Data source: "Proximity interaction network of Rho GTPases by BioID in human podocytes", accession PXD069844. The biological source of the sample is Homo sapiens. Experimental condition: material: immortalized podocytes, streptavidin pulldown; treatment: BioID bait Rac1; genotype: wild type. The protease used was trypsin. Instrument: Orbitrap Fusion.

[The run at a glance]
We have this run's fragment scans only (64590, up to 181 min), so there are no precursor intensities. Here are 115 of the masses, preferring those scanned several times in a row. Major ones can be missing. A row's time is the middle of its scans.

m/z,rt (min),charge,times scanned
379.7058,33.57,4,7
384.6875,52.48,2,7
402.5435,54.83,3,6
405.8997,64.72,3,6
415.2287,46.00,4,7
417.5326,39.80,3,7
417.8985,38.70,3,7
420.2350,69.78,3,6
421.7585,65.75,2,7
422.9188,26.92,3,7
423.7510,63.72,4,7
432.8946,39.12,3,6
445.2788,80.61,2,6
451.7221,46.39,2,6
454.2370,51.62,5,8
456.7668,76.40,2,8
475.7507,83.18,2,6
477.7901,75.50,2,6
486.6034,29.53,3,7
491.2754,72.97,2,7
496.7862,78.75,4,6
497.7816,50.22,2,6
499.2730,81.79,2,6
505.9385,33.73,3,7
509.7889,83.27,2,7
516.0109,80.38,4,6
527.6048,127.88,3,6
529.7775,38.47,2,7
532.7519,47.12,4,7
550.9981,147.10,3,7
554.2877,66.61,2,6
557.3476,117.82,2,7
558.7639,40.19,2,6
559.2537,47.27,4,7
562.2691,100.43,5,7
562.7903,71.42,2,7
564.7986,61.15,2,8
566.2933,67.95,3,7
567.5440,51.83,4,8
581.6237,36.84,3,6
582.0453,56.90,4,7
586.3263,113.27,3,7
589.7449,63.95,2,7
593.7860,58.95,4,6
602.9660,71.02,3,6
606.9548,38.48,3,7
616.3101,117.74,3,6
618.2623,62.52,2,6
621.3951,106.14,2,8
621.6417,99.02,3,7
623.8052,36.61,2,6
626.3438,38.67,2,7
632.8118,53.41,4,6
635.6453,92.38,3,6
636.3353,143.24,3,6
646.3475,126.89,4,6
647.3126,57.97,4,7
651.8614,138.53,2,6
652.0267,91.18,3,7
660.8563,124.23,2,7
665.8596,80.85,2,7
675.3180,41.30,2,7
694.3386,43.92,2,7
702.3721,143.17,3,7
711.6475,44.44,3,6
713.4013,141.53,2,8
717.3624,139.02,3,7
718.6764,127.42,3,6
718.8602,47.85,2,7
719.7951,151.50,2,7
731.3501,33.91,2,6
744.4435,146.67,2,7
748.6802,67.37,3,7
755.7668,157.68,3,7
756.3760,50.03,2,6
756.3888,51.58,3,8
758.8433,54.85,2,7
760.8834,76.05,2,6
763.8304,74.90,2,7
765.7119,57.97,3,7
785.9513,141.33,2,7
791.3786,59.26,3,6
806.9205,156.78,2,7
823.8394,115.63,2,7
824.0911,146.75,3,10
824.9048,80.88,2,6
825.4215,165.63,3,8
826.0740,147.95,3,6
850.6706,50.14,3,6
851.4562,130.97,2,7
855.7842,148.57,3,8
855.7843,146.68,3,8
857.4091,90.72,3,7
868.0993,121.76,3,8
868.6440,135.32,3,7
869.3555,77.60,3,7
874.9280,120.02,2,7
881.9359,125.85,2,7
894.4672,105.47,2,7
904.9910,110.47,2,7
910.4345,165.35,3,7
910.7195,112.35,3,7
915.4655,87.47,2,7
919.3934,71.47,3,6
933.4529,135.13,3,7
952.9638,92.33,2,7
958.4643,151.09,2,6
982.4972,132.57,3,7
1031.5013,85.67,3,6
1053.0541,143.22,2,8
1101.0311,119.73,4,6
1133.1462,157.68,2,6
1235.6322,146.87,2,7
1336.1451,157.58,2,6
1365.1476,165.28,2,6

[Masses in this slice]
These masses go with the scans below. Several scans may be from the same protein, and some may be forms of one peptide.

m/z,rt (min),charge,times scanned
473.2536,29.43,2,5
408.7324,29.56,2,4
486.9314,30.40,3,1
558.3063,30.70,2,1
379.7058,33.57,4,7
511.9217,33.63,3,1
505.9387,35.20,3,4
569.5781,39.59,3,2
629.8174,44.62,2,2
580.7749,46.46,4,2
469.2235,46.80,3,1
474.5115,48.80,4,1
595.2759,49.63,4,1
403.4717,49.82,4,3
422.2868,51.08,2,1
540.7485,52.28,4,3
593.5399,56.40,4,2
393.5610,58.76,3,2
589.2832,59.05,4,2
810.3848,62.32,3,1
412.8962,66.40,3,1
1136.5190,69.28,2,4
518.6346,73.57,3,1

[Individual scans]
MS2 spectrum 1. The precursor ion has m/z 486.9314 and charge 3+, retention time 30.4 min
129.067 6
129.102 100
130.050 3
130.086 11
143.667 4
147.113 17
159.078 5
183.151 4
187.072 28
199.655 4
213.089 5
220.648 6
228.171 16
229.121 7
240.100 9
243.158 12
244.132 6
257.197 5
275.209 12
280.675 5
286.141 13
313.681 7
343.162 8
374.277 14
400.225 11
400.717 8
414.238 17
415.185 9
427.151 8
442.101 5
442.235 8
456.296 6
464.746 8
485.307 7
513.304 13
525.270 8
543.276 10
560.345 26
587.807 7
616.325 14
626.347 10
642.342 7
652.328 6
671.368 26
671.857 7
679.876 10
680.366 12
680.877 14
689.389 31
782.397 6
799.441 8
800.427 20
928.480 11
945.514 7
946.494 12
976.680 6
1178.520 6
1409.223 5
Possible sequences:
1. VKDAVEQQ(deam)GEVKK: probable, 95%
Source protein: Cell growth-regulating nucleolar protein (LYAR, Q9NX58)
Assignments:
| m/z | ion |
|---|---|
| 129.102 | y1-H2O |
| 130.086 | y1-NH3 |
| 147.113 | y1 |
| 159.078 | internal-DA-CO |
| 187.072 | internal-DA |
| 228.171 | b2 |
| 229.121 | internal-VE |
| 243.158 | y4-H2O²⁺ |
| 244.132 | internal-KD |
| 257.197 | y2-H2O |
| 275.209 | y2 |
| 280.675 | y5²⁺ |
| 286.141 | internal-DAV |
| 374.277 | y3 |
| 400.225 | y7-H2O²⁺ |
| 400.717 | y7-NH3²⁺ |
| 414.238 | b4 |
| 415.185 | internal-DAVE |
| 464.746 | y8-H2O²⁺ |
| 485.307 | y4-H2O |
| 513.304 | b5 |
| 560.345 | y5 |
| 616.325 | y11²⁺ |
| 642.342 | b6 |
| 671.368 | y6-H2O |
| 671.857 | y12-NH3²⁺ |
| 680.366 | y12²⁺ |
| 689.389 | y6 |
| 799.441 | y7-H2O |
| 800.427 | y7-NH3 |
| 928.480 | y8-H2O |
| 946.494 | y8 |

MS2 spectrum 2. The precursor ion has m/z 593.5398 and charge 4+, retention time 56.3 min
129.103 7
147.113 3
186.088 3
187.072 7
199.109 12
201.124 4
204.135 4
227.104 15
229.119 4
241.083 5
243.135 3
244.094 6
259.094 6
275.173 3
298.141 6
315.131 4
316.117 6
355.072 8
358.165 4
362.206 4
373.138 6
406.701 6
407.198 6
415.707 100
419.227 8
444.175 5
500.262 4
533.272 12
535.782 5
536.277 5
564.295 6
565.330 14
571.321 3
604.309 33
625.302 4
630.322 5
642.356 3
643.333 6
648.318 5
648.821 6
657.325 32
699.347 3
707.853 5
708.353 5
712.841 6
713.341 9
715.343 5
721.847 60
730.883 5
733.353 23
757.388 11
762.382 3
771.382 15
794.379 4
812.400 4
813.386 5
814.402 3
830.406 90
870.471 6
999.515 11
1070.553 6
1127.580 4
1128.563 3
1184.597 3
Possible sequences:
1. KKGQEADLEAGGEEVPEANGSAGK: secure, 99%
Source protein: Cell growth-regulating nucleolar protein (LYAR, Q9NX58)
Assignments:
| m/z | ion |
|---|---|
| 129.103 | b2²⁺ |
| 147.113 | y1 |
| 186.088 | internal-GQ |
| 187.072 | internal-AD |
| 199.109 | internal-PE-CO |
| 201.124 | internal-DL-CO |
| 204.135 | y2 |
| 227.104 | internal-PE |
| 229.119 | internal-DL |
| 241.083 | internal-EE-H2O |
| 243.135 | internal-LE |
| 244.094 | internal-GGE |
| 259.094 | internal-EE |
| 275.173 | y3 |
| 298.141 | internal-PEA |
| 315.131 | internal-GQE |
| 316.117 | internal-EAD |
| 358.165 | internal-DLE |
| 362.206 | y4 |
| 373.138 | internal-GGEE |
| 406.701 | y9-H2O²⁺ |
| 407.198 | y9-NH3²⁺ |
| 415.707 | y9²⁺ |
| 419.227 | y5 |
| 444.175 | internal-QEAD |
| 500.262 | b9²⁺ |
| 533.272 | y6 |
| 535.782 | b10²⁺ |
| 564.295 | b11²⁺ |
| 571.321 | b5 |
| 604.309 | y7 |
| 642.356 | b6 |
| 648.318 | b13-H2O²⁺ |
| 648.821 | b13-H2O²⁺ M+1 |
| 657.325 | b13²⁺ |
| 712.841 | b14-H2O²⁺ |
| 713.341 | b14-NH3²⁺ |
| 715.343 | y8-H2O |
| 721.847 | b14²⁺ |
| 733.353 | y8 |
| 757.388 | b7 |
| 762.382 | b15-H2O²⁺ |
| 771.382 | b15²⁺ |
| 812.400 | y9-H2O |
| 813.386 | y9-NH3 |
| 830.406 | y9 |
| 870.471 | b8 |
| 999.515 | b9 |
| 1070.553 | b10 |
| 1127.580 | b11 |
| 1184.597 | b12 |

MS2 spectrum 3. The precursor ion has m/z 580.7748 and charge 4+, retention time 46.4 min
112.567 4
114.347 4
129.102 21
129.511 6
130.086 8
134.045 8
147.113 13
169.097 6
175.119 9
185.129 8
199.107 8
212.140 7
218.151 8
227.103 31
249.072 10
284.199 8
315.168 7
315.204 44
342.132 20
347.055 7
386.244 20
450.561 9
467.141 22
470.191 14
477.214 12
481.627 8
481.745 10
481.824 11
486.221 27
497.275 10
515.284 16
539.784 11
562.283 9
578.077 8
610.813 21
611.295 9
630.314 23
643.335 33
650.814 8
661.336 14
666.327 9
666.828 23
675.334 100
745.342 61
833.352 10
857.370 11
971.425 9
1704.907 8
Possible sequences:
1. KM(ox)KLPEHPEGGEPEDDEAPAK: probable, 90%
Source protein: Cell growth-regulating nucleolar protein (LYAR, Q9NX58)
Assignments:
| m/z | ion |
|---|---|
| 129.102 | y1-H2O |
| 130.086 | y1-NH3 |
| 147.113 | y1 |
| 169.097 | internal-AP |
| 199.107 | internal-PE-CO |
| 212.140 | b2-CH4SO |
| 218.151 | y2 |
| 227.103 | internal-PE |
| 315.204 | y3 |
| 342.132 | internal-PED |
| 386.244 | y4 |
| 450.561 | b12³⁺ |
| 470.191 | internal-PEGGE |
| 477.214 | y9-H2O²⁺ |
| 486.221 | y9²⁺ |
| 497.275 | y5-H2O |
| 515.284 | y5 |
| 610.813 | b11²⁺ |
| 630.314 | y6 |
| 666.327 | b12-H2O²⁺ |
| 666.828 | b12-NH3²⁺ |
| 675.334 | b12²⁺ |
| 745.342 | y7 |
| 857.370 | y8-NH3 |
| 971.425 | y9 |

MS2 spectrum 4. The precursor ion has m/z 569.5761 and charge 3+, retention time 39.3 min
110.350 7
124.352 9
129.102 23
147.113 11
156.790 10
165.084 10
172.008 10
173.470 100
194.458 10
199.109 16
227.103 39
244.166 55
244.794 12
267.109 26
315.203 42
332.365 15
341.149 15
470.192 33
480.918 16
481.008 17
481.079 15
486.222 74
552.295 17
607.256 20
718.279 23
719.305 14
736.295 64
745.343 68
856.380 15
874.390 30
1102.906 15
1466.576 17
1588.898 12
Compared with scan 3, this peptide measures about 613.36 Da lighter. Recurring here: scan 3's y1, y3, y7 and y9²⁺.
Possible sequences:
1. EHPEGGEPEDDEAPAK: probable, 90%
Source protein: Cell growth-regulating nucleolar protein (LYAR, Q9NX58)
Assignments:
| m/z | ion |
|---|---|
| 129.102 | y1-H2O |
| 147.113 | y1 |
| 199.109 | internal-PE-CO |
| 227.103 | internal-PE |
| 267.109 | b2 |
| 315.203 | y3 |
| 341.149 | internal-PEGG |
| 470.192 | internal-PEGGE |
| 486.222 | y9²⁺ |
| 607.256 | b6 |
| 718.279 | b7-H2O |
| 736.295 | b7 |
| 745.343 | y7 |
| 856.380 | y8-H2O |
| 874.390 | y8 |

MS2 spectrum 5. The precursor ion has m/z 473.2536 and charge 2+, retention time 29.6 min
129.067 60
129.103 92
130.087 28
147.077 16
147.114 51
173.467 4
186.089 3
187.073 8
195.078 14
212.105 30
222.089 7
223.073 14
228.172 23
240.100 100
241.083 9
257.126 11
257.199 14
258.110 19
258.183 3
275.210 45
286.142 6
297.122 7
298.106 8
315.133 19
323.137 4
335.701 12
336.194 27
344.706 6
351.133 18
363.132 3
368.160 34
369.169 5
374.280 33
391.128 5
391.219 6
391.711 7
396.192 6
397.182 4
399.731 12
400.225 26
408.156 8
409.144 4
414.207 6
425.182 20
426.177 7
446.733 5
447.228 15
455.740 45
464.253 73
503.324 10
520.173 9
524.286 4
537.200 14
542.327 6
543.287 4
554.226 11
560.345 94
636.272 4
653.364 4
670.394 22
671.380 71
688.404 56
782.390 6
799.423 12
Compared with scan 1, the neutral mass is about 513.28 Da lighter. The peaks in common include scan 1's y1, y2, y3 and y5.
Possible sequences:
1. EQQGEVKK: secure, 99%
Source protein: Cell growth-regulating nucleolar protein (LYAR, Q9NX58)
Assignments:
| m/z | ion |
|---|---|
| 129.103 | y1-H2O |
| 130.087 | y1-NH3 |
| 147.114 | y1 |
| 186.089 | internal-QG |
| 187.073 | internal-GE |
| 228.172 | internal-VK |
| 240.100 | b2-H2O |
| 241.083 | b2-NH3 |
| 257.126 | internal-QQ |
| 257.199 | y2-H2O |
| 258.110 | b2 |
| 258.183 | y2-NH3 |
| 275.210 | y2 |
| 286.142 | internal-GEV |
| 297.122 | internal-QGE-H2O |
| 315.133 | internal-QGE |
| 335.701 | y6-H2O²⁺ |
| 336.194 | y6-NH3²⁺ |
| 344.706 | y6²⁺ |
| 368.160 | b3-H2O |
| 374.280 | y3 |
| 399.731 | y7-H2O²⁺ |
| 400.225 | y7-NH3²⁺ |
| 425.182 | b4-H2O |
| 464.253 | prec-H2O²⁺ |
| 503.324 | y4 |
| 554.226 | b5-H2O |
| 560.345 | y5 |
| 670.394 | y6-H2O |
| 671.380 | y6-NH3 |
| 688.404 | y6 |

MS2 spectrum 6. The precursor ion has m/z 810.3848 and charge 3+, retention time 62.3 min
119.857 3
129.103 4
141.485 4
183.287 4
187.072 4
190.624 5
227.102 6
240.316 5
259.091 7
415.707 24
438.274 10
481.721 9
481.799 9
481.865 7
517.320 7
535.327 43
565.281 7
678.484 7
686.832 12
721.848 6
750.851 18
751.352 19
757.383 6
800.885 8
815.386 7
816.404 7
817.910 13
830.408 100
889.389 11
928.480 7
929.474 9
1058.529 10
Possible sequences:
1. KK(cm)GQEADLEAGGEEVPEANGSAGK: outside chance, 30%
2. K(cm)KGQEADLEAGGEEVPEANGSAGK: outside chance, 5%
Positional isomers that this scan does not fully resolve.
Source protein: Cell growth-regulating nucleolar protein (LYAR, Q9NX58), if the peptide is right
Assignments for the first candidate:
| m/z | ion |
|---|---|
| 129.103 | y1-H2O |
| 187.072 | internal-AD |
| 415.707 | y9²⁺ |
| 686.832 | y15²⁺ |
| 750.851 | b14²⁺ |
| 751.352 | y16²⁺ |
| 815.386 | b7 |
| 830.408 | y9 |
| 928.480 | b8 |
| 929.474 | y10 |
| 1058.529 | y11 |

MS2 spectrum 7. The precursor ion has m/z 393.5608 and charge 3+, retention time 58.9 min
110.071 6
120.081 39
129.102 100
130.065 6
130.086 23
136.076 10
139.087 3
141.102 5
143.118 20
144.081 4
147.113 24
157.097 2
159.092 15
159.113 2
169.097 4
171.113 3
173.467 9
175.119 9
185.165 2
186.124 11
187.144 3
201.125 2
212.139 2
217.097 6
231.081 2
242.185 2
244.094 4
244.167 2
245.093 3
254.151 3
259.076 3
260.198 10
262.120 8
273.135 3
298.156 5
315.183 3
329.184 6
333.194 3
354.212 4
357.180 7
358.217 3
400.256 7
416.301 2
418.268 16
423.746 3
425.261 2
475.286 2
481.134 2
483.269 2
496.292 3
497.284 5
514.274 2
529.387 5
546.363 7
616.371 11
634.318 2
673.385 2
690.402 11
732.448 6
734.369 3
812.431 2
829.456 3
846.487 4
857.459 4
Possible sequences:
1. GKFNWKGTIK: secure, 99%
Source protein: Cell growth-regulating nucleolar protein (LYAR, Q9NX58)
Assignments:
| m/z | ion |
|---|---|
| 120.081 | immonium F |
| 129.102 | y1-H2O |
| 130.086 | y1-NH3 |
| 147.113 | y1 |
| 159.092 | immonium W |
| 169.097 | b2-NH3 |
| 186.124 | b2 |
| 201.125 | y4-NH3²⁺ |
| 242.185 | y2-H2O |
| 260.198 | y2 |
| 315.183 | b3-H2O |
| 333.194 | b3 |
| 358.217 | y6-NH3²⁺ |
| 400.256 | y4-H2O |
| 418.268 | y4 |
| 423.746 | y7²⁺ |
| 497.284 | y8²⁺ |
| 546.363 | y5 |
| 732.448 | y6 |
| 829.456 | y7-NH3 |
| 846.487 | y7 |

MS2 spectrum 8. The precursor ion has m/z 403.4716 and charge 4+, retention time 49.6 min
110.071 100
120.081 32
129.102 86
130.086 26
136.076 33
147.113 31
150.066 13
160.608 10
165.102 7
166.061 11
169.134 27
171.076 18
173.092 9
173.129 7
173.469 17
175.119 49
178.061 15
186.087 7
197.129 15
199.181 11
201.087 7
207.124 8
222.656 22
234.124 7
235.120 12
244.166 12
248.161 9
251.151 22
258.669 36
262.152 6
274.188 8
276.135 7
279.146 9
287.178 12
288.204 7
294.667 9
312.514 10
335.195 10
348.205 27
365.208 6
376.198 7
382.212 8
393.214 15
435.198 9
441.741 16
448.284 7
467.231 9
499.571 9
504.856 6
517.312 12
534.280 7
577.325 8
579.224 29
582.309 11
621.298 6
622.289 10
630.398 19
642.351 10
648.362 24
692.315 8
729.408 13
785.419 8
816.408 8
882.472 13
Possible sequences:
1. PLHPVANPHAEISTK: secure, 99%
Source protein: Cell growth-regulating nucleolar protein (LYAR, Q9NX58)
Assignments:
| m/z | ion |
|---|---|
| 110.071 | immonium H |
| 129.102 | y1-H2O |
| 130.086 | y1-NH3 |
| 147.113 | y1 |
| 248.161 | y2 |
| 335.195 | y3 |
| 348.205 | b3 |
| 365.208 | b7²⁺ |
| 382.212 | internal-PVAN |
| 393.214 | y7²⁺ |
| 435.198 | internal-PHAE |
| 441.741 | y8²⁺ |
| 448.284 | y4 |
| 534.280 | y10²⁺ |
| 577.325 | y5 |
| 582.309 | b11²⁺ |
| 648.362 | y6 |
| 729.408 | b7 |
| 785.419 | y7 |
| 882.472 | y8 |

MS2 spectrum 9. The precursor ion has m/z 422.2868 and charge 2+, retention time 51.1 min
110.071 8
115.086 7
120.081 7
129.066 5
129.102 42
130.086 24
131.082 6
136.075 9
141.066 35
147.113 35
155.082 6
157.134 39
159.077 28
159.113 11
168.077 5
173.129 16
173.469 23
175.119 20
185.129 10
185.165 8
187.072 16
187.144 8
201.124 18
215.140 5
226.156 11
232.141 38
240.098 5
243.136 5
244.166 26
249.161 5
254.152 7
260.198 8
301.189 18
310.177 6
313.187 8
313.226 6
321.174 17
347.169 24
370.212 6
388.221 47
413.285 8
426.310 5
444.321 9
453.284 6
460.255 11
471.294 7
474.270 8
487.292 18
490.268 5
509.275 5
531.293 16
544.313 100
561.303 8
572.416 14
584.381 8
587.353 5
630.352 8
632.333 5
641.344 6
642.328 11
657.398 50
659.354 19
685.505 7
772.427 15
Possible sequences:
1. GTIKAILK: secure, 99%
Source protein: Cell growth-regulating nucleolar protein (LYAR, Q9NX58)
Assignments:
| m/z | ion |
|---|---|
| 129.102 | y1-H2O |
| 130.086 | y1-NH3 |
| 131.082 | a2 |
| 141.066 | b2-H2O |
| 147.113 | y1 |
| 159.077 | b2 |
| 244.166 | a3 |
| 254.152 | b3-H2O |
| 260.198 | y2 |
| 313.226 | internal-IKA |
| 413.285 | prec-H2O²⁺ |
| 426.310 | y4-H2O |
| 444.321 | y4 |
| 453.284 | b5-H2O |
| 471.294 | b5 |
| 572.416 | y5 |
| 584.381 | b6 |
| 685.505 | y6 |

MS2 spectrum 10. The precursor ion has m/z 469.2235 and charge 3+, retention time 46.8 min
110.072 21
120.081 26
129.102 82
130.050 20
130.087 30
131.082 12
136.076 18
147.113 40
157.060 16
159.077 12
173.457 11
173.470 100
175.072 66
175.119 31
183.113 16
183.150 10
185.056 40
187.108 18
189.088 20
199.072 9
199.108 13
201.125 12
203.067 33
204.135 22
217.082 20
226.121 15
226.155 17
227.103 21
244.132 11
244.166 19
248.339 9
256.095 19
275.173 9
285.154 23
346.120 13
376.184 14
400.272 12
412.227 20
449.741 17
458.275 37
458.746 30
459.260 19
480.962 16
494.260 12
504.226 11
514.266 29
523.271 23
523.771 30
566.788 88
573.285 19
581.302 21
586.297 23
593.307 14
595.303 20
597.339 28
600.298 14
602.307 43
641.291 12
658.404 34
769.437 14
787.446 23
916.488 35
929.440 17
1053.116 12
Possible sequences:
1. DSASEEEARVGAGK: secure, 99%
Source protein: Cell growth-regulating nucleolar protein (LYAR, Q9NX58)
Assignments:
| m/z | ion |
|---|---|
| 129.102 | y1-H2O |
| 130.087 | y1-NH3 |
| 131.082 | internal-SA-CO |
| 147.113 | y1 |
| 159.077 | internal-SA |
| 175.072 | a2 |
| 185.056 | b2-H2O |
| 187.108 | y2-NH3 |
| 189.088 | internal-SE-CO |
| 199.072 | internal-SE-H2O |
| 203.067 | b2 |
| 204.135 | y2 |
| 217.082 | internal-SE |
| 256.095 | b3-H2O |
| 275.173 | y3 |
| 449.741 | y9-H2O²⁺ |
| 458.746 | y9²⁺ |
| 514.266 | y10-H2O²⁺ |
| 523.271 | y10²⁺ |
| 566.788 | y11²⁺ |
| 593.307 | y12-H2O²⁺ |
| 602.307 | y12²⁺ |
| 658.404 | y7 |
| 769.437 | y8-H2O |
| 787.446 | y8 |
| 916.488 | y9 |

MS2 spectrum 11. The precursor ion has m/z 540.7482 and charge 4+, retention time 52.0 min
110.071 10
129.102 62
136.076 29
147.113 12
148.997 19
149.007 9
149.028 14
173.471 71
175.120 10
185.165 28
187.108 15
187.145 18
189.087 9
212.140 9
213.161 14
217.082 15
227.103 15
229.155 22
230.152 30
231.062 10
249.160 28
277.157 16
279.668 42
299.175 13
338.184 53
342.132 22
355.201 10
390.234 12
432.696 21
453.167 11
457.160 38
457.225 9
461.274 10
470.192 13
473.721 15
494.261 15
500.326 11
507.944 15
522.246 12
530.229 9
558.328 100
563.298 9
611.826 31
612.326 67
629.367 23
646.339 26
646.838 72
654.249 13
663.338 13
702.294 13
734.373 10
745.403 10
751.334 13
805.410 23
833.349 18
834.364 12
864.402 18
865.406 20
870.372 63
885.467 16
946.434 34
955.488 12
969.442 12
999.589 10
Possible sequences:
1. LPEHPEGGEPEDDEAPAK(cm)GK: uncertain, 40%
Source protein: Cell growth-regulating nucleolar protein (LYAR, Q9NX58), if the peptide is right
Assignments:
| m/z | ion |
|---|---|
| 110.071 | immonium H |
| 129.102 | y1-H2O |
| 147.113 | y1 |
| 187.108 | y2-NH3 |
| 279.668 | y5²⁺ |
| 342.132 | internal-PED |
| 355.201 | internal-PAK(cm) |
| 390.234 | y3 |
| 457.160 | internal-PEDD |
| 461.274 | y4 |
| 470.192 | internal-PEGGE |
| 473.721 | b9²⁺ |
| 522.246 | b10²⁺ |
| 558.328 | y5 |
| 629.367 | y6 |
| 946.434 | b9 |

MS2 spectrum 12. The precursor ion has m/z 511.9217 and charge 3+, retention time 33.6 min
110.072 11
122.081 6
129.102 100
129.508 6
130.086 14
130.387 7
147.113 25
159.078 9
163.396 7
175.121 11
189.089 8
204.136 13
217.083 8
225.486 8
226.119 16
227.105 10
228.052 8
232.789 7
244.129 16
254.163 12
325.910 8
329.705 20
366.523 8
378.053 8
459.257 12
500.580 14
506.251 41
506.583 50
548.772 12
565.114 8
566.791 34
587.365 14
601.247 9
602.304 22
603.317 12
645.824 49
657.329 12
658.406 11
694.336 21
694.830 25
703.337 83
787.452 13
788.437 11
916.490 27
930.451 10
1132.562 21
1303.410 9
Against scan 10, the neutral mass is about 128.09 Da heavier. Shared peaks include scan 10's y1, y2, y7, y8, y9, y11²⁺ and y12²⁺.
Possible sequences:
1. KDSASEEEARVGAGK: secure, 99%
Source protein: Cell growth-regulating nucleolar protein (LYAR, Q9NX58)
Assignments:
| m/z | ion |
|---|---|
| 129.102 | y1-H2O |
| 130.086 | y1-NH3 |
| 147.113 | y1 |
| 159.078 | internal-SA |
| 189.089 | internal-SE-CO |
| 204.136 | y2 |
| 217.083 | internal-SE |
| 226.119 | b2-H2O |
| 227.105 | b2-NH3 |
| 244.129 | b2 |
| 329.705 | y7²⁺ |
| 506.251 | prec-NH3³⁺ |
| 506.583 | prec-NH3³⁺ M+1 |
| 566.791 | y11²⁺ |
| 587.365 | y6 |
| 601.247 | b6-NH3 |
| 602.304 | y12²⁺ |
| 645.824 | y13²⁺ |
| 658.406 | y7 |
| 694.336 | b14²⁺ |
| 694.830 | y14-NH3²⁺ |
| 703.337 | y14²⁺ |
| 787.452 | y8 |
| 916.490 | y9 |
| 1132.562 | y11 |

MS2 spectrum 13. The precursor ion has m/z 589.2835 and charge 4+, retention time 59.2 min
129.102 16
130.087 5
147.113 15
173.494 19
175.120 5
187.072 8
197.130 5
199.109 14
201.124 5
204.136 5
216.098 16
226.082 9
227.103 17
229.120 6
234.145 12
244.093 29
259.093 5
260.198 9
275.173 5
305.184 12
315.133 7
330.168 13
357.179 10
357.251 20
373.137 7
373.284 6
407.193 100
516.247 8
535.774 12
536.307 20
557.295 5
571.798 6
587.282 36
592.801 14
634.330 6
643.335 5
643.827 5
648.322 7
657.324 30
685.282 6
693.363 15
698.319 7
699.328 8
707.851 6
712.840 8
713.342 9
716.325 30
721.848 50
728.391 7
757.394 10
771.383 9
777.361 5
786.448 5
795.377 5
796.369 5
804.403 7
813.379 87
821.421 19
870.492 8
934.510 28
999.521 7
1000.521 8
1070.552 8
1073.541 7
Compared with scan 2, this peptide measures about 17.03 Da lighter. Recurring here: scan 2's b10, b10²⁺, b13²⁺, b14²⁺, b15²⁺, y1, y2 and y3. Moved by the same mass, divided by the ion's charge: scan 2's y6 to 516.247, y7 to 587.282, y8 to 716.325, y9 to 813.379, y9²⁺ to 407.193.
Possible sequences:
1. KKGQEADLEAGGEEVPEAN(-nh3)GSAGK: favoured, 70%
Source protein: Cell growth-regulating nucleolar protein (LYAR, Q9NX58), if the peptide is right
Assignments:
| m/z | ion |
|---|---|
| 129.102 | b2²⁺ |
| 130.087 | y1-NH3 |
| 147.113 | y1 |
| 187.072 | internal-AD |
| 197.130 | internal-VP |
| 199.109 | internal-PE-CO |
| 201.124 | internal-DL-CO |
| 204.136 | y2 |
| 216.098 | internal-GSA |
| 226.082 | internal-AN(-nh3)G |
| 227.103 | internal-PE |
| 229.120 | internal-DL |
| 244.093 | internal-GGE |
| 259.093 | internal-EE |
| 275.173 | y3 |
| 315.133 | internal-GQE |
| 373.137 | internal-GGEE |
| 407.193 | y9²⁺ |
| 516.247 | y6 |
| 535.774 | b10²⁺ |
| 587.282 | y7 |
| 592.801 | b12²⁺ |
| 648.322 | b13-H2O²⁺ |
| 657.324 | b13²⁺ |
| 698.319 | y8-H2O |
| 712.840 | b14-H2O²⁺ |
| 713.342 | b14-NH3²⁺ |
| 716.325 | y8 |
| 721.848 | b14²⁺ |
| 757.394 | b7 |
| 771.383 | b15²⁺ |
| 795.377 | y9-H2O |
| 813.379 | y9 |
| 999.521 | b9 |
| 1000.521 | b9 M+1 |
| 1070.552 | b10 |

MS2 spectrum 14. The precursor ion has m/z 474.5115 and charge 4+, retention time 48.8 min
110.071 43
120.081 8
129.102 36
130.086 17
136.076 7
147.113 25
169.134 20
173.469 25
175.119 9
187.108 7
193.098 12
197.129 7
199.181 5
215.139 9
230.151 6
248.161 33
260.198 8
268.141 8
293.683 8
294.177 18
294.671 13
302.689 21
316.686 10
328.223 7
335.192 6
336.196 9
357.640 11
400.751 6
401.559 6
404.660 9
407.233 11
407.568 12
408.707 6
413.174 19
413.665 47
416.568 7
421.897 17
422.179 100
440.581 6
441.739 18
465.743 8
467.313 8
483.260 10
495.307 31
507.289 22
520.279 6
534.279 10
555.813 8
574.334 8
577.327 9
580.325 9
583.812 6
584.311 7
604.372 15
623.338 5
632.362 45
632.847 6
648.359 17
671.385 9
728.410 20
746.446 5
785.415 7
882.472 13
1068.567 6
Relative to scan 8, this peptide measures about 284.16 Da heavier. Shared peaks include that scan's y2, y3, y5, y6, y7, y8, y8²⁺ and y10²⁺. Moved by the same mass, divided by the ion's charge: that scan's b3 to 632.362 (b5 here), b7²⁺ to 507.289 (b9²⁺ here).
Possible sequences:
1. QRPLHPVANPHAEISTK: secure, 99%
Source protein: Cell growth-regulating nucleolar protein (LYAR, Q9NX58)
Assignments:
| m/z | ion |
|---|---|
| 110.071 | immonium H |
| 129.102 | y1-H2O |
| 130.086 | y1-NH3 |
| 147.113 | y1 |
| 230.151 | y2-H2O |
| 248.161 | y2 |
| 268.141 | b2-NH3 |
| 316.686 | b5²⁺ |
| 335.192 | y3 |
| 416.568 | b11³⁺ |
| 421.897 | y12³⁺ |
| 441.739 | y8²⁺ |
| 467.313 | a4 |
| 483.260 | b13³⁺ |
| 495.307 | b4 |
| 507.289 | b9²⁺ |
| 534.279 | y10²⁺ |
| 555.813 | b10²⁺ |
| 577.327 | y5 |
| 583.812 | y11²⁺ |
| 584.311 | y11²⁺ M+1 |
| 604.372 | a5 |
| 623.338 | y12-H2O²⁺ |
| 632.362 | b5 |
| 648.359 | y6 |
| 785.415 | y7 |
| 882.472 | y8 |

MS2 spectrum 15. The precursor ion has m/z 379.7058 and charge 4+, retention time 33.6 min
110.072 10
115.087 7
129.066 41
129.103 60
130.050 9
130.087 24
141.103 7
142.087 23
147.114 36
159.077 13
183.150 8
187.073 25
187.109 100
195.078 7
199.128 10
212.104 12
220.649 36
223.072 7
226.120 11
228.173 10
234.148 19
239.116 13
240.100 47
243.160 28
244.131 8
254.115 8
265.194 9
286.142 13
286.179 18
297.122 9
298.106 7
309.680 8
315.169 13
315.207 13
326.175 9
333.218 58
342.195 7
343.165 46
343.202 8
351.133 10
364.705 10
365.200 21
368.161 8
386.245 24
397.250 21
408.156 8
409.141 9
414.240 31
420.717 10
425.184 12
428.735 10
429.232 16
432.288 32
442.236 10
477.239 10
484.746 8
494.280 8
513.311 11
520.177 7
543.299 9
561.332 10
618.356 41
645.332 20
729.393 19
Compared with scan 1, the neutral mass is about 57.02 Da heavier. Recurring here: scan 1's b2, b4, b5 and y1.
Possible sequences:
1. VKDAVEQQGEVK(cm)K: favoured, 75%
Source protein: Cell growth-regulating nucleolar protein (LYAR, Q9NX58), if the peptide is right
Assignments:
| m/z | ion |
|---|---|
| 129.103 | y1-H2O |
| 130.087 | y1-NH3 |
| 147.114 | y1 |
| 228.173 | b2 |
| 286.142 | internal-DAV |
| 309.680 | y5²⁺ |
| 315.169 | internal-KDA |
| 315.207 | a3 |
| 326.175 | b3-NH3 |
| 333.218 | y2 |
| 343.202 | b3 |
| 364.705 | y6-H2O²⁺ |
| 365.200 | y6-NH3²⁺ |
| 386.245 | a4 |
| 414.240 | b4 |
| 428.735 | y7-H2O²⁺ |
| 429.232 | y7-NH3²⁺ |
| 432.288 | y3 |
| 513.311 | b5 |
| 561.332 | y4 |
| 618.356 | y5 |
| 729.393 | y6-NH3 |

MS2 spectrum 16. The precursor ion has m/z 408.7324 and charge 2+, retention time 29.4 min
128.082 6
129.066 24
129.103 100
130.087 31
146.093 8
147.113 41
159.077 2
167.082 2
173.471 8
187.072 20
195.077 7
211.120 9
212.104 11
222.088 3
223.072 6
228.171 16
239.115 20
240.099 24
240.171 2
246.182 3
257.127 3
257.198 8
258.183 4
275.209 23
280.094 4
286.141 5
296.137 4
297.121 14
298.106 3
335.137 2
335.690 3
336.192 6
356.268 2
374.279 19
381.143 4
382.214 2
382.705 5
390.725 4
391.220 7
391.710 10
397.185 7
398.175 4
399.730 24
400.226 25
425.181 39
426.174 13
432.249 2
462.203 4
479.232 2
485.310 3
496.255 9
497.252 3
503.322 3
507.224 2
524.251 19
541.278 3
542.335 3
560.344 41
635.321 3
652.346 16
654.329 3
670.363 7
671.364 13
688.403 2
Against scan 5, the neutral mass is about 129.04 Da lighter. The peaks in common include that scan's y1, y2, y3, y4, y5 and y6.
Possible sequences:
1. QQGEVKK: secure, 99%
Source protein: Cell growth-regulating nucleolar protein (LYAR, Q9NX58)
Assignments:
| m/z | ion |
|---|---|
| 129.103 | y1-H2O |
| 130.087 | y1-NH3 |
| 147.113 | y1 |
| 159.077 | internal-GE-CO |
| 187.072 | internal-GE |
| 228.171 | internal-VK |
| 239.115 | b2-H2O |
| 240.099 | b2-NH3 |
| 257.127 | b2 |
| 257.198 | y2-H2O |
| 258.183 | y2-NH3 |
| 275.209 | y2 |
| 286.141 | internal-GEV |
| 296.137 | b3-H2O |
| 297.121 | b3-NH3 |
| 336.192 | y6-NH3²⁺ |
| 356.268 | y3-H2O |
| 374.279 | y3 |
| 399.730 | prec-H2O²⁺ |
| 400.226 | prec-NH3²⁺ |
| 425.181 | b4-H2O |
| 485.310 | y4-H2O |
| 503.322 | y4 |
| 524.251 | b5-H2O |
| 542.335 | y5-H2O |
| 560.344 | y5 |
| 652.346 | b6-H2O |
| 688.403 | y6 |

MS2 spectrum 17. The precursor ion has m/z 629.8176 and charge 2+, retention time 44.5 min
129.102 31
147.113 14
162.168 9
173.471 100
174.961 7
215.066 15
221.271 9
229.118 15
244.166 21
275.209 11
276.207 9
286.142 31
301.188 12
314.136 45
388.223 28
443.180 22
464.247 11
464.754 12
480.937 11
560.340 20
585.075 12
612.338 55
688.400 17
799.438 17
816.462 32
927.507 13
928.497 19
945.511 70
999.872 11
Against scan 5, the neutral mass is about 313.13 Da heavier. Recurring here: that scan's y1, y2, y5 and y6. Shifted by that mass: scan 5's y4 to 816.462 (y7 here).
Possible sequences:
1. (fo)-DAVEQQGEVKK: probable, 90%
Source protein: Cell growth-regulating nucleolar protein (LYAR, Q9NX58)
Assignments:
| m/z | ion |
|---|---|
| 129.102 | y1-H2O |
| 147.113 | y1 |
| 215.066 | b2 |
| 229.118 | internal-VE |
| 275.209 | y2 |
| 286.142 | a3 |
| 314.136 | b3 |
| 443.180 | b4 |
| 464.247 | y8-H2O²⁺ |
| 560.340 | y5 |
| 688.400 | y6 |
| 799.438 | y7-NH3 |
| 816.462 | y7 |
| 945.511 | y8 |

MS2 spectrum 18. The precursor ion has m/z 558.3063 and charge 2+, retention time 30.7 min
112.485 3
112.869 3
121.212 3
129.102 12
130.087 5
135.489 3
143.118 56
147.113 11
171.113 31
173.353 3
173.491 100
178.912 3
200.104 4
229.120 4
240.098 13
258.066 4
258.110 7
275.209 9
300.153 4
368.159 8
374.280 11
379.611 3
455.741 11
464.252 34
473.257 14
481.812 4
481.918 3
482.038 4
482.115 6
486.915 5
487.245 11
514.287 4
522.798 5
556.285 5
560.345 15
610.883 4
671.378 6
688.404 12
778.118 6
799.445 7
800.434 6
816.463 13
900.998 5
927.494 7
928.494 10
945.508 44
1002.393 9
Compared with scan 5, this peptide measures about 170.11 Da heavier. Shared peaks include that scan's y1, y2, y3, y5 and y6.
Possible sequences:
1. AVEQQGEVKK: secure, 99%
Source protein: Cell growth-regulating nucleolar protein (LYAR, Q9NX58)
Assignments:
| m/z | ion |
|---|---|
| 129.102 | y1-H2O |
| 130.087 | y1-NH3 |
| 143.118 | a2 |
| 147.113 | y1 |
| 171.113 | b2 |
| 229.120 | internal-VE |
| 240.098 | internal-EQ-H2O |
| 258.110 | internal-EQ |
| 275.209 | y2 |
| 300.153 | b3 |
| 374.280 | y3 |
| 464.252 | y8-H2O²⁺ |
| 473.257 | y8²⁺ |
| 522.798 | y9²⁺ |
| 556.285 | b5 |
| 560.345 | y5 |
| 671.378 | y6-NH3 |
| 688.404 | y6 |
| 799.445 | y7-NH3 |
| 816.463 | y7 |
| 927.494 | y8-H2O |
| 945.508 | y8 |

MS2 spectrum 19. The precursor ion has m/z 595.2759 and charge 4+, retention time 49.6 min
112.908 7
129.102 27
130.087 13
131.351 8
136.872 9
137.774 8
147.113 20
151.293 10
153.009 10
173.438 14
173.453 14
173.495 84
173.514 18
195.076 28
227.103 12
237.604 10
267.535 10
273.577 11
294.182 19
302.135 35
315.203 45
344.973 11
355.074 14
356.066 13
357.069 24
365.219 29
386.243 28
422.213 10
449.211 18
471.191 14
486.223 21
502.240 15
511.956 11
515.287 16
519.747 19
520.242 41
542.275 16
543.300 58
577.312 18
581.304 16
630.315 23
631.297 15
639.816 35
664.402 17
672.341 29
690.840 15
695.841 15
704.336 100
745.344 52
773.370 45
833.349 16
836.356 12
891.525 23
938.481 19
Possible sequences:
1. KM(ox)K(cm)LPEHPEGGEPEDDEAPAK: uncertain, 50%
2. K(cm)M(ox)KLPEHPEGGEPEDDEAPAK: outside chance, 20%
Positional isomers that this scan does not fully resolve.
Source protein: Cell growth-regulating nucleolar protein (LYAR, Q9NX58), if the peptide is right
Assignments for the first candidate:
| m/z | ion |
|---|---|
| 129.102 | y1-H2O |
| 130.087 | y1-NH3 |
| 147.113 | y1 |
| 315.203 | y3 |
| 386.243 | y4 |
| 486.223 | y9²⁺ |
| 502.240 | b13³⁺ |
| 515.287 | y5 |
| 630.315 | y6 |
| 631.297 | b11-NH3²⁺ |
| 639.816 | b11²⁺ |
| 704.336 | b12²⁺ |
| 745.344 | y7 |
| 938.481 | b7 |

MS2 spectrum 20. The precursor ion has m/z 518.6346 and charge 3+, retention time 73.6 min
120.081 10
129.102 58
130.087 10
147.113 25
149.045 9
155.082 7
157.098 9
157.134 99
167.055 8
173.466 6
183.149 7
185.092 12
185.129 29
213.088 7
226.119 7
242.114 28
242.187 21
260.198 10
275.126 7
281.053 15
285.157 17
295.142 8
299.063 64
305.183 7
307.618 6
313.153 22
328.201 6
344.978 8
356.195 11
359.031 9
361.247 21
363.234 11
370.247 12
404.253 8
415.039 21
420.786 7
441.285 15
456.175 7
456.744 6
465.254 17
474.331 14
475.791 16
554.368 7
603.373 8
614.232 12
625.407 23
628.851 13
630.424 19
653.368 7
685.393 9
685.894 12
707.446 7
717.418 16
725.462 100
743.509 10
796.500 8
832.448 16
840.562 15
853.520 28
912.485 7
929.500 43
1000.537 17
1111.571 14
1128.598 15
Possible sequences:
1. AILKQAPDNEITIK: secure, 99%
Source protein: Cell growth-regulating nucleolar protein (LYAR, Q9NX58)
Assignments:
| m/z | ion |
|---|---|
| 129.102 | y1-H2O |
| 130.087 | y1-NH3 |
| 147.113 | y1 |
| 157.134 | a2 |
| 185.129 | b2 |
| 242.187 | y2-H2O |
| 260.198 | y2 |
| 328.201 | internal-KQA |
| 361.247 | y3 |
| 370.247 | internal-LKQ |
| 441.285 | internal-LKQA |
| 456.175 | internal-PDNE |
| 456.744 | y8-NH3²⁺ |
| 465.254 | y8²⁺ |
| 474.331 | y4 |
| 554.368 | b5 |
| 603.373 | y5 |
| 625.407 | b6 |
| 628.851 | y11²⁺ |
| 685.393 | y12²⁺ |
| 685.894 | y12²⁺ M+1 |
| 717.418 | y6 |
| 832.448 | y7 |
| 929.500 | y8 |
| 1000.537 | y9 |
| 1111.571 | y10-NH3 |
| 1128.598 | y10 |

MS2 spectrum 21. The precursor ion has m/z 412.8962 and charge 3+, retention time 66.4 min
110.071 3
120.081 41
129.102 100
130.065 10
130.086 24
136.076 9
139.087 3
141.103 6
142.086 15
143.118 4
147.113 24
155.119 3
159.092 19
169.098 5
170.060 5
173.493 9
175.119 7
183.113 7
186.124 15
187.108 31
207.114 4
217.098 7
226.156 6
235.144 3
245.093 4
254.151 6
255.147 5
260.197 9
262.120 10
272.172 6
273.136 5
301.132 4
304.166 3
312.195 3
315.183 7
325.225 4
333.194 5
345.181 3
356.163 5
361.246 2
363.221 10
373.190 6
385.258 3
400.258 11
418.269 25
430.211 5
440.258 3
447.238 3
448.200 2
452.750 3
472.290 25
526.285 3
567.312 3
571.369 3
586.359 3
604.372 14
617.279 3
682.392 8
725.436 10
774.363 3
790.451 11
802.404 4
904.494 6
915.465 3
Against scan 7, the neutral mass is about 58.01 Da heavier. The peaks in common include that scan's b2, b3, y1, y2 and y4. Shifted by that mass, divided by the ion's charge: that scan's y5 to 604.372, y6 to 790.451, y7 to 904.494, y7²⁺ to 452.750, y8²⁺ to 526.285.
Possible sequences:
1. GKFNWK(cm)GTIK: favoured, 75%
Source protein: Cell growth-regulating nucleolar protein (LYAR, Q9NX58), if the peptide is right
Assignments:
| m/z | ion |
|---|---|
| 120.081 | immonium F |
| 129.102 | y1-H2O |
| 130.086 | y1-NH3 |
| 147.113 | y1 |
| 159.092 | immonium W |
| 169.098 | b2-NH3 |
| 186.124 | b2 |
| 260.197 | y2 |
| 315.183 | b3-H2O |
| 333.194 | b3 |
| 345.181 | internal-K(cm)GT |
| 361.246 | y3 |
| 400.258 | y4-H2O |
| 418.269 | y4 |
| 430.211 | b4-NH3 |
| 447.238 | b4 |
| 448.200 | internal-FNW |
| 452.750 | y7²⁺ |
| 526.285 | y8²⁺ |
| 586.359 | y5-H2O |
| 604.372 | y5 |
| 790.451 | y6 |
| 904.494 | y7 |

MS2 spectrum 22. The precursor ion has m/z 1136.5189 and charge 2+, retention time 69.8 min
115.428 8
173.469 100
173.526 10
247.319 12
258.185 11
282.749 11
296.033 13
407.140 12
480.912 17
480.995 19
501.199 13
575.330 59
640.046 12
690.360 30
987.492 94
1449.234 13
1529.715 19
Possible sequences:
1. GQEADLEAGGEEVPEAN(deam)GSAGKR: uncertain, 60%
Source protein: Cell growth-regulating nucleolar protein (LYAR, Q9NX58), if the peptide is right
Assignments:
| m/z | ion |
|---|---|
| 501.199 | b5 |
| 575.330 | y6 |
| 690.360 | y7 |
| 987.492 | y10 |
| 1529.715 | y16 |

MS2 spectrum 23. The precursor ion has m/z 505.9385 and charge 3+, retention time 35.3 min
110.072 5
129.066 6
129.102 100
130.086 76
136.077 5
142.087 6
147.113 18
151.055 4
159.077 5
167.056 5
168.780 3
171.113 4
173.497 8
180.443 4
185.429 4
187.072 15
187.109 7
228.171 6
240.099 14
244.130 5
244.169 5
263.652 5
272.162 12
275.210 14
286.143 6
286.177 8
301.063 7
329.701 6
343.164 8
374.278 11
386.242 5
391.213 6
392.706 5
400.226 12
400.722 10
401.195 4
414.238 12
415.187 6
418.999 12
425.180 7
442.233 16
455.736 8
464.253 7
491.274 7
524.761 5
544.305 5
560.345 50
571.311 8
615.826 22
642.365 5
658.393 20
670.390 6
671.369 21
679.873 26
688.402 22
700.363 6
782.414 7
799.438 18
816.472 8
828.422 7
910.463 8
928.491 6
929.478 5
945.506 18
Compared with scan 1, the neutral mass is about 57.02 Da heavier. Recurring here: that scan's y1, y2, y3 and y5.
Possible sequences:
1. VK(cm)DAVEQQGEVKK: uncertain, 60%
Source protein: Cell growth-regulating nucleolar protein (LYAR, Q9NX58), if the peptide is right
Assignments:
| m/z | ion |
|---|---|
| 129.102 | y1-H2O |
| 130.086 | y1-NH3 |
| 147.113 | y1 |
| 159.077 | internal-DA-CO |
| 171.113 | internal-AV |
| 187.072 | internal-DA |
| 228.171 | internal-VK |
| 272.162 | y5-NH3²⁺ |
| 275.210 | y2 |
| 286.143 | internal-DAV |
| 286.177 | b2 |
| 374.278 | y3 |
| 400.226 | y7-NH3²⁺ |
| 414.238 | internal-GEVK |
| 415.187 | internal-DAVE |
| 464.253 | y8-H2O²⁺ |
| 560.345 | y5 |
| 571.311 | b5 |
| 615.826 | y11²⁺ |
| 670.390 | y6-H2O |
| 671.369 | y6-NH3 |
| 688.402 | y6 |
| 700.363 | b6 |
| 799.438 | y7-NH3 |
| 816.472 | y7 |
| 828.422 | b7 |
| 928.491 | y8-NH3 |
| 945.506 | y8 |

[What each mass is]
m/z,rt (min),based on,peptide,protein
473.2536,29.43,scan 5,EQQGEVKK,LYAR
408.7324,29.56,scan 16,QQGEVKK,LYAR
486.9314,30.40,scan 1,VKDAVEQQ(deam)GEVKK,LYAR
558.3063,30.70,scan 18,AVEQQGEVKK,LYAR
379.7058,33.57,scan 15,VKDAVEQQGEVK(cm)K (uncertain),"LYAR, if the peptide is right"
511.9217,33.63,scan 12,KDSASEEEARVGAGK,LYAR
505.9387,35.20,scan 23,VK(cm)DAVEQQGEVKK (uncertain),"LYAR, if the peptide is right"
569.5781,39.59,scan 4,EHPEGGEPEDDEAPAK,LYAR
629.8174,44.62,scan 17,(fo)-DAVEQQGEVKK,LYAR
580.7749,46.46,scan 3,KM(ox)KLPEHPEGGEPEDDEAPAK,LYAR
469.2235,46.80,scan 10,DSASEEEARVGAGK,LYAR
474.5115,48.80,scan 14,QRPLHPVANPHAEISTK,LYAR
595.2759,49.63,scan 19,KM(ox)K(cm)LPEHPEGGEPEDDEAPAK (only a guess),"LYAR, if the peptide is right"
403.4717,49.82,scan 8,PLHPVANPHAEISTK,LYAR
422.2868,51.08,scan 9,GTIKAILK,LYAR
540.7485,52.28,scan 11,LPEHPEGGEPEDDEAPAK(cm)GK (only a guess),"LYAR, if the peptide is right"
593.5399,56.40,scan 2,KKGQEADLEAGGEEVPEANGSAGK,LYAR
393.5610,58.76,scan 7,GKFNWKGTIK,LYAR
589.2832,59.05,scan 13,KKGQEADLEAGGEEVPEAN(-nh3)GSAGK (uncertain),"LYAR, if the peptide is right"
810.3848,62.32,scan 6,KK(cm)GQEADLEAGGEEVPEANGSAGK (only a guess),"LYAR, if the peptide is right"
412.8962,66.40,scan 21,GKFNWK(cm)GTIK (uncertain),"LYAR, if the peptide is right"
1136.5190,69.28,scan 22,GQEADLEAGGEEVPEAN(deam)GSAGKR (uncertain),"LYAR, if the peptide is right"
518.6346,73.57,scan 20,AILKQAPDNEITIK,LYAR

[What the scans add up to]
- Scans 1, 2, 3, 4, 5, 7, 8, 9, 10, 12, 14, 16, 17, 18 and 20: 15 peptides of Cell growth-regulating nucleolar protein (LYAR, Q9NX58). These scans cover residues 152-168, 174-186, 224-247, 256-270 and 286-330 of its 379 residues. Scans 6, 11, 13, 15, 19, 21, 22 and 23 may belong here too.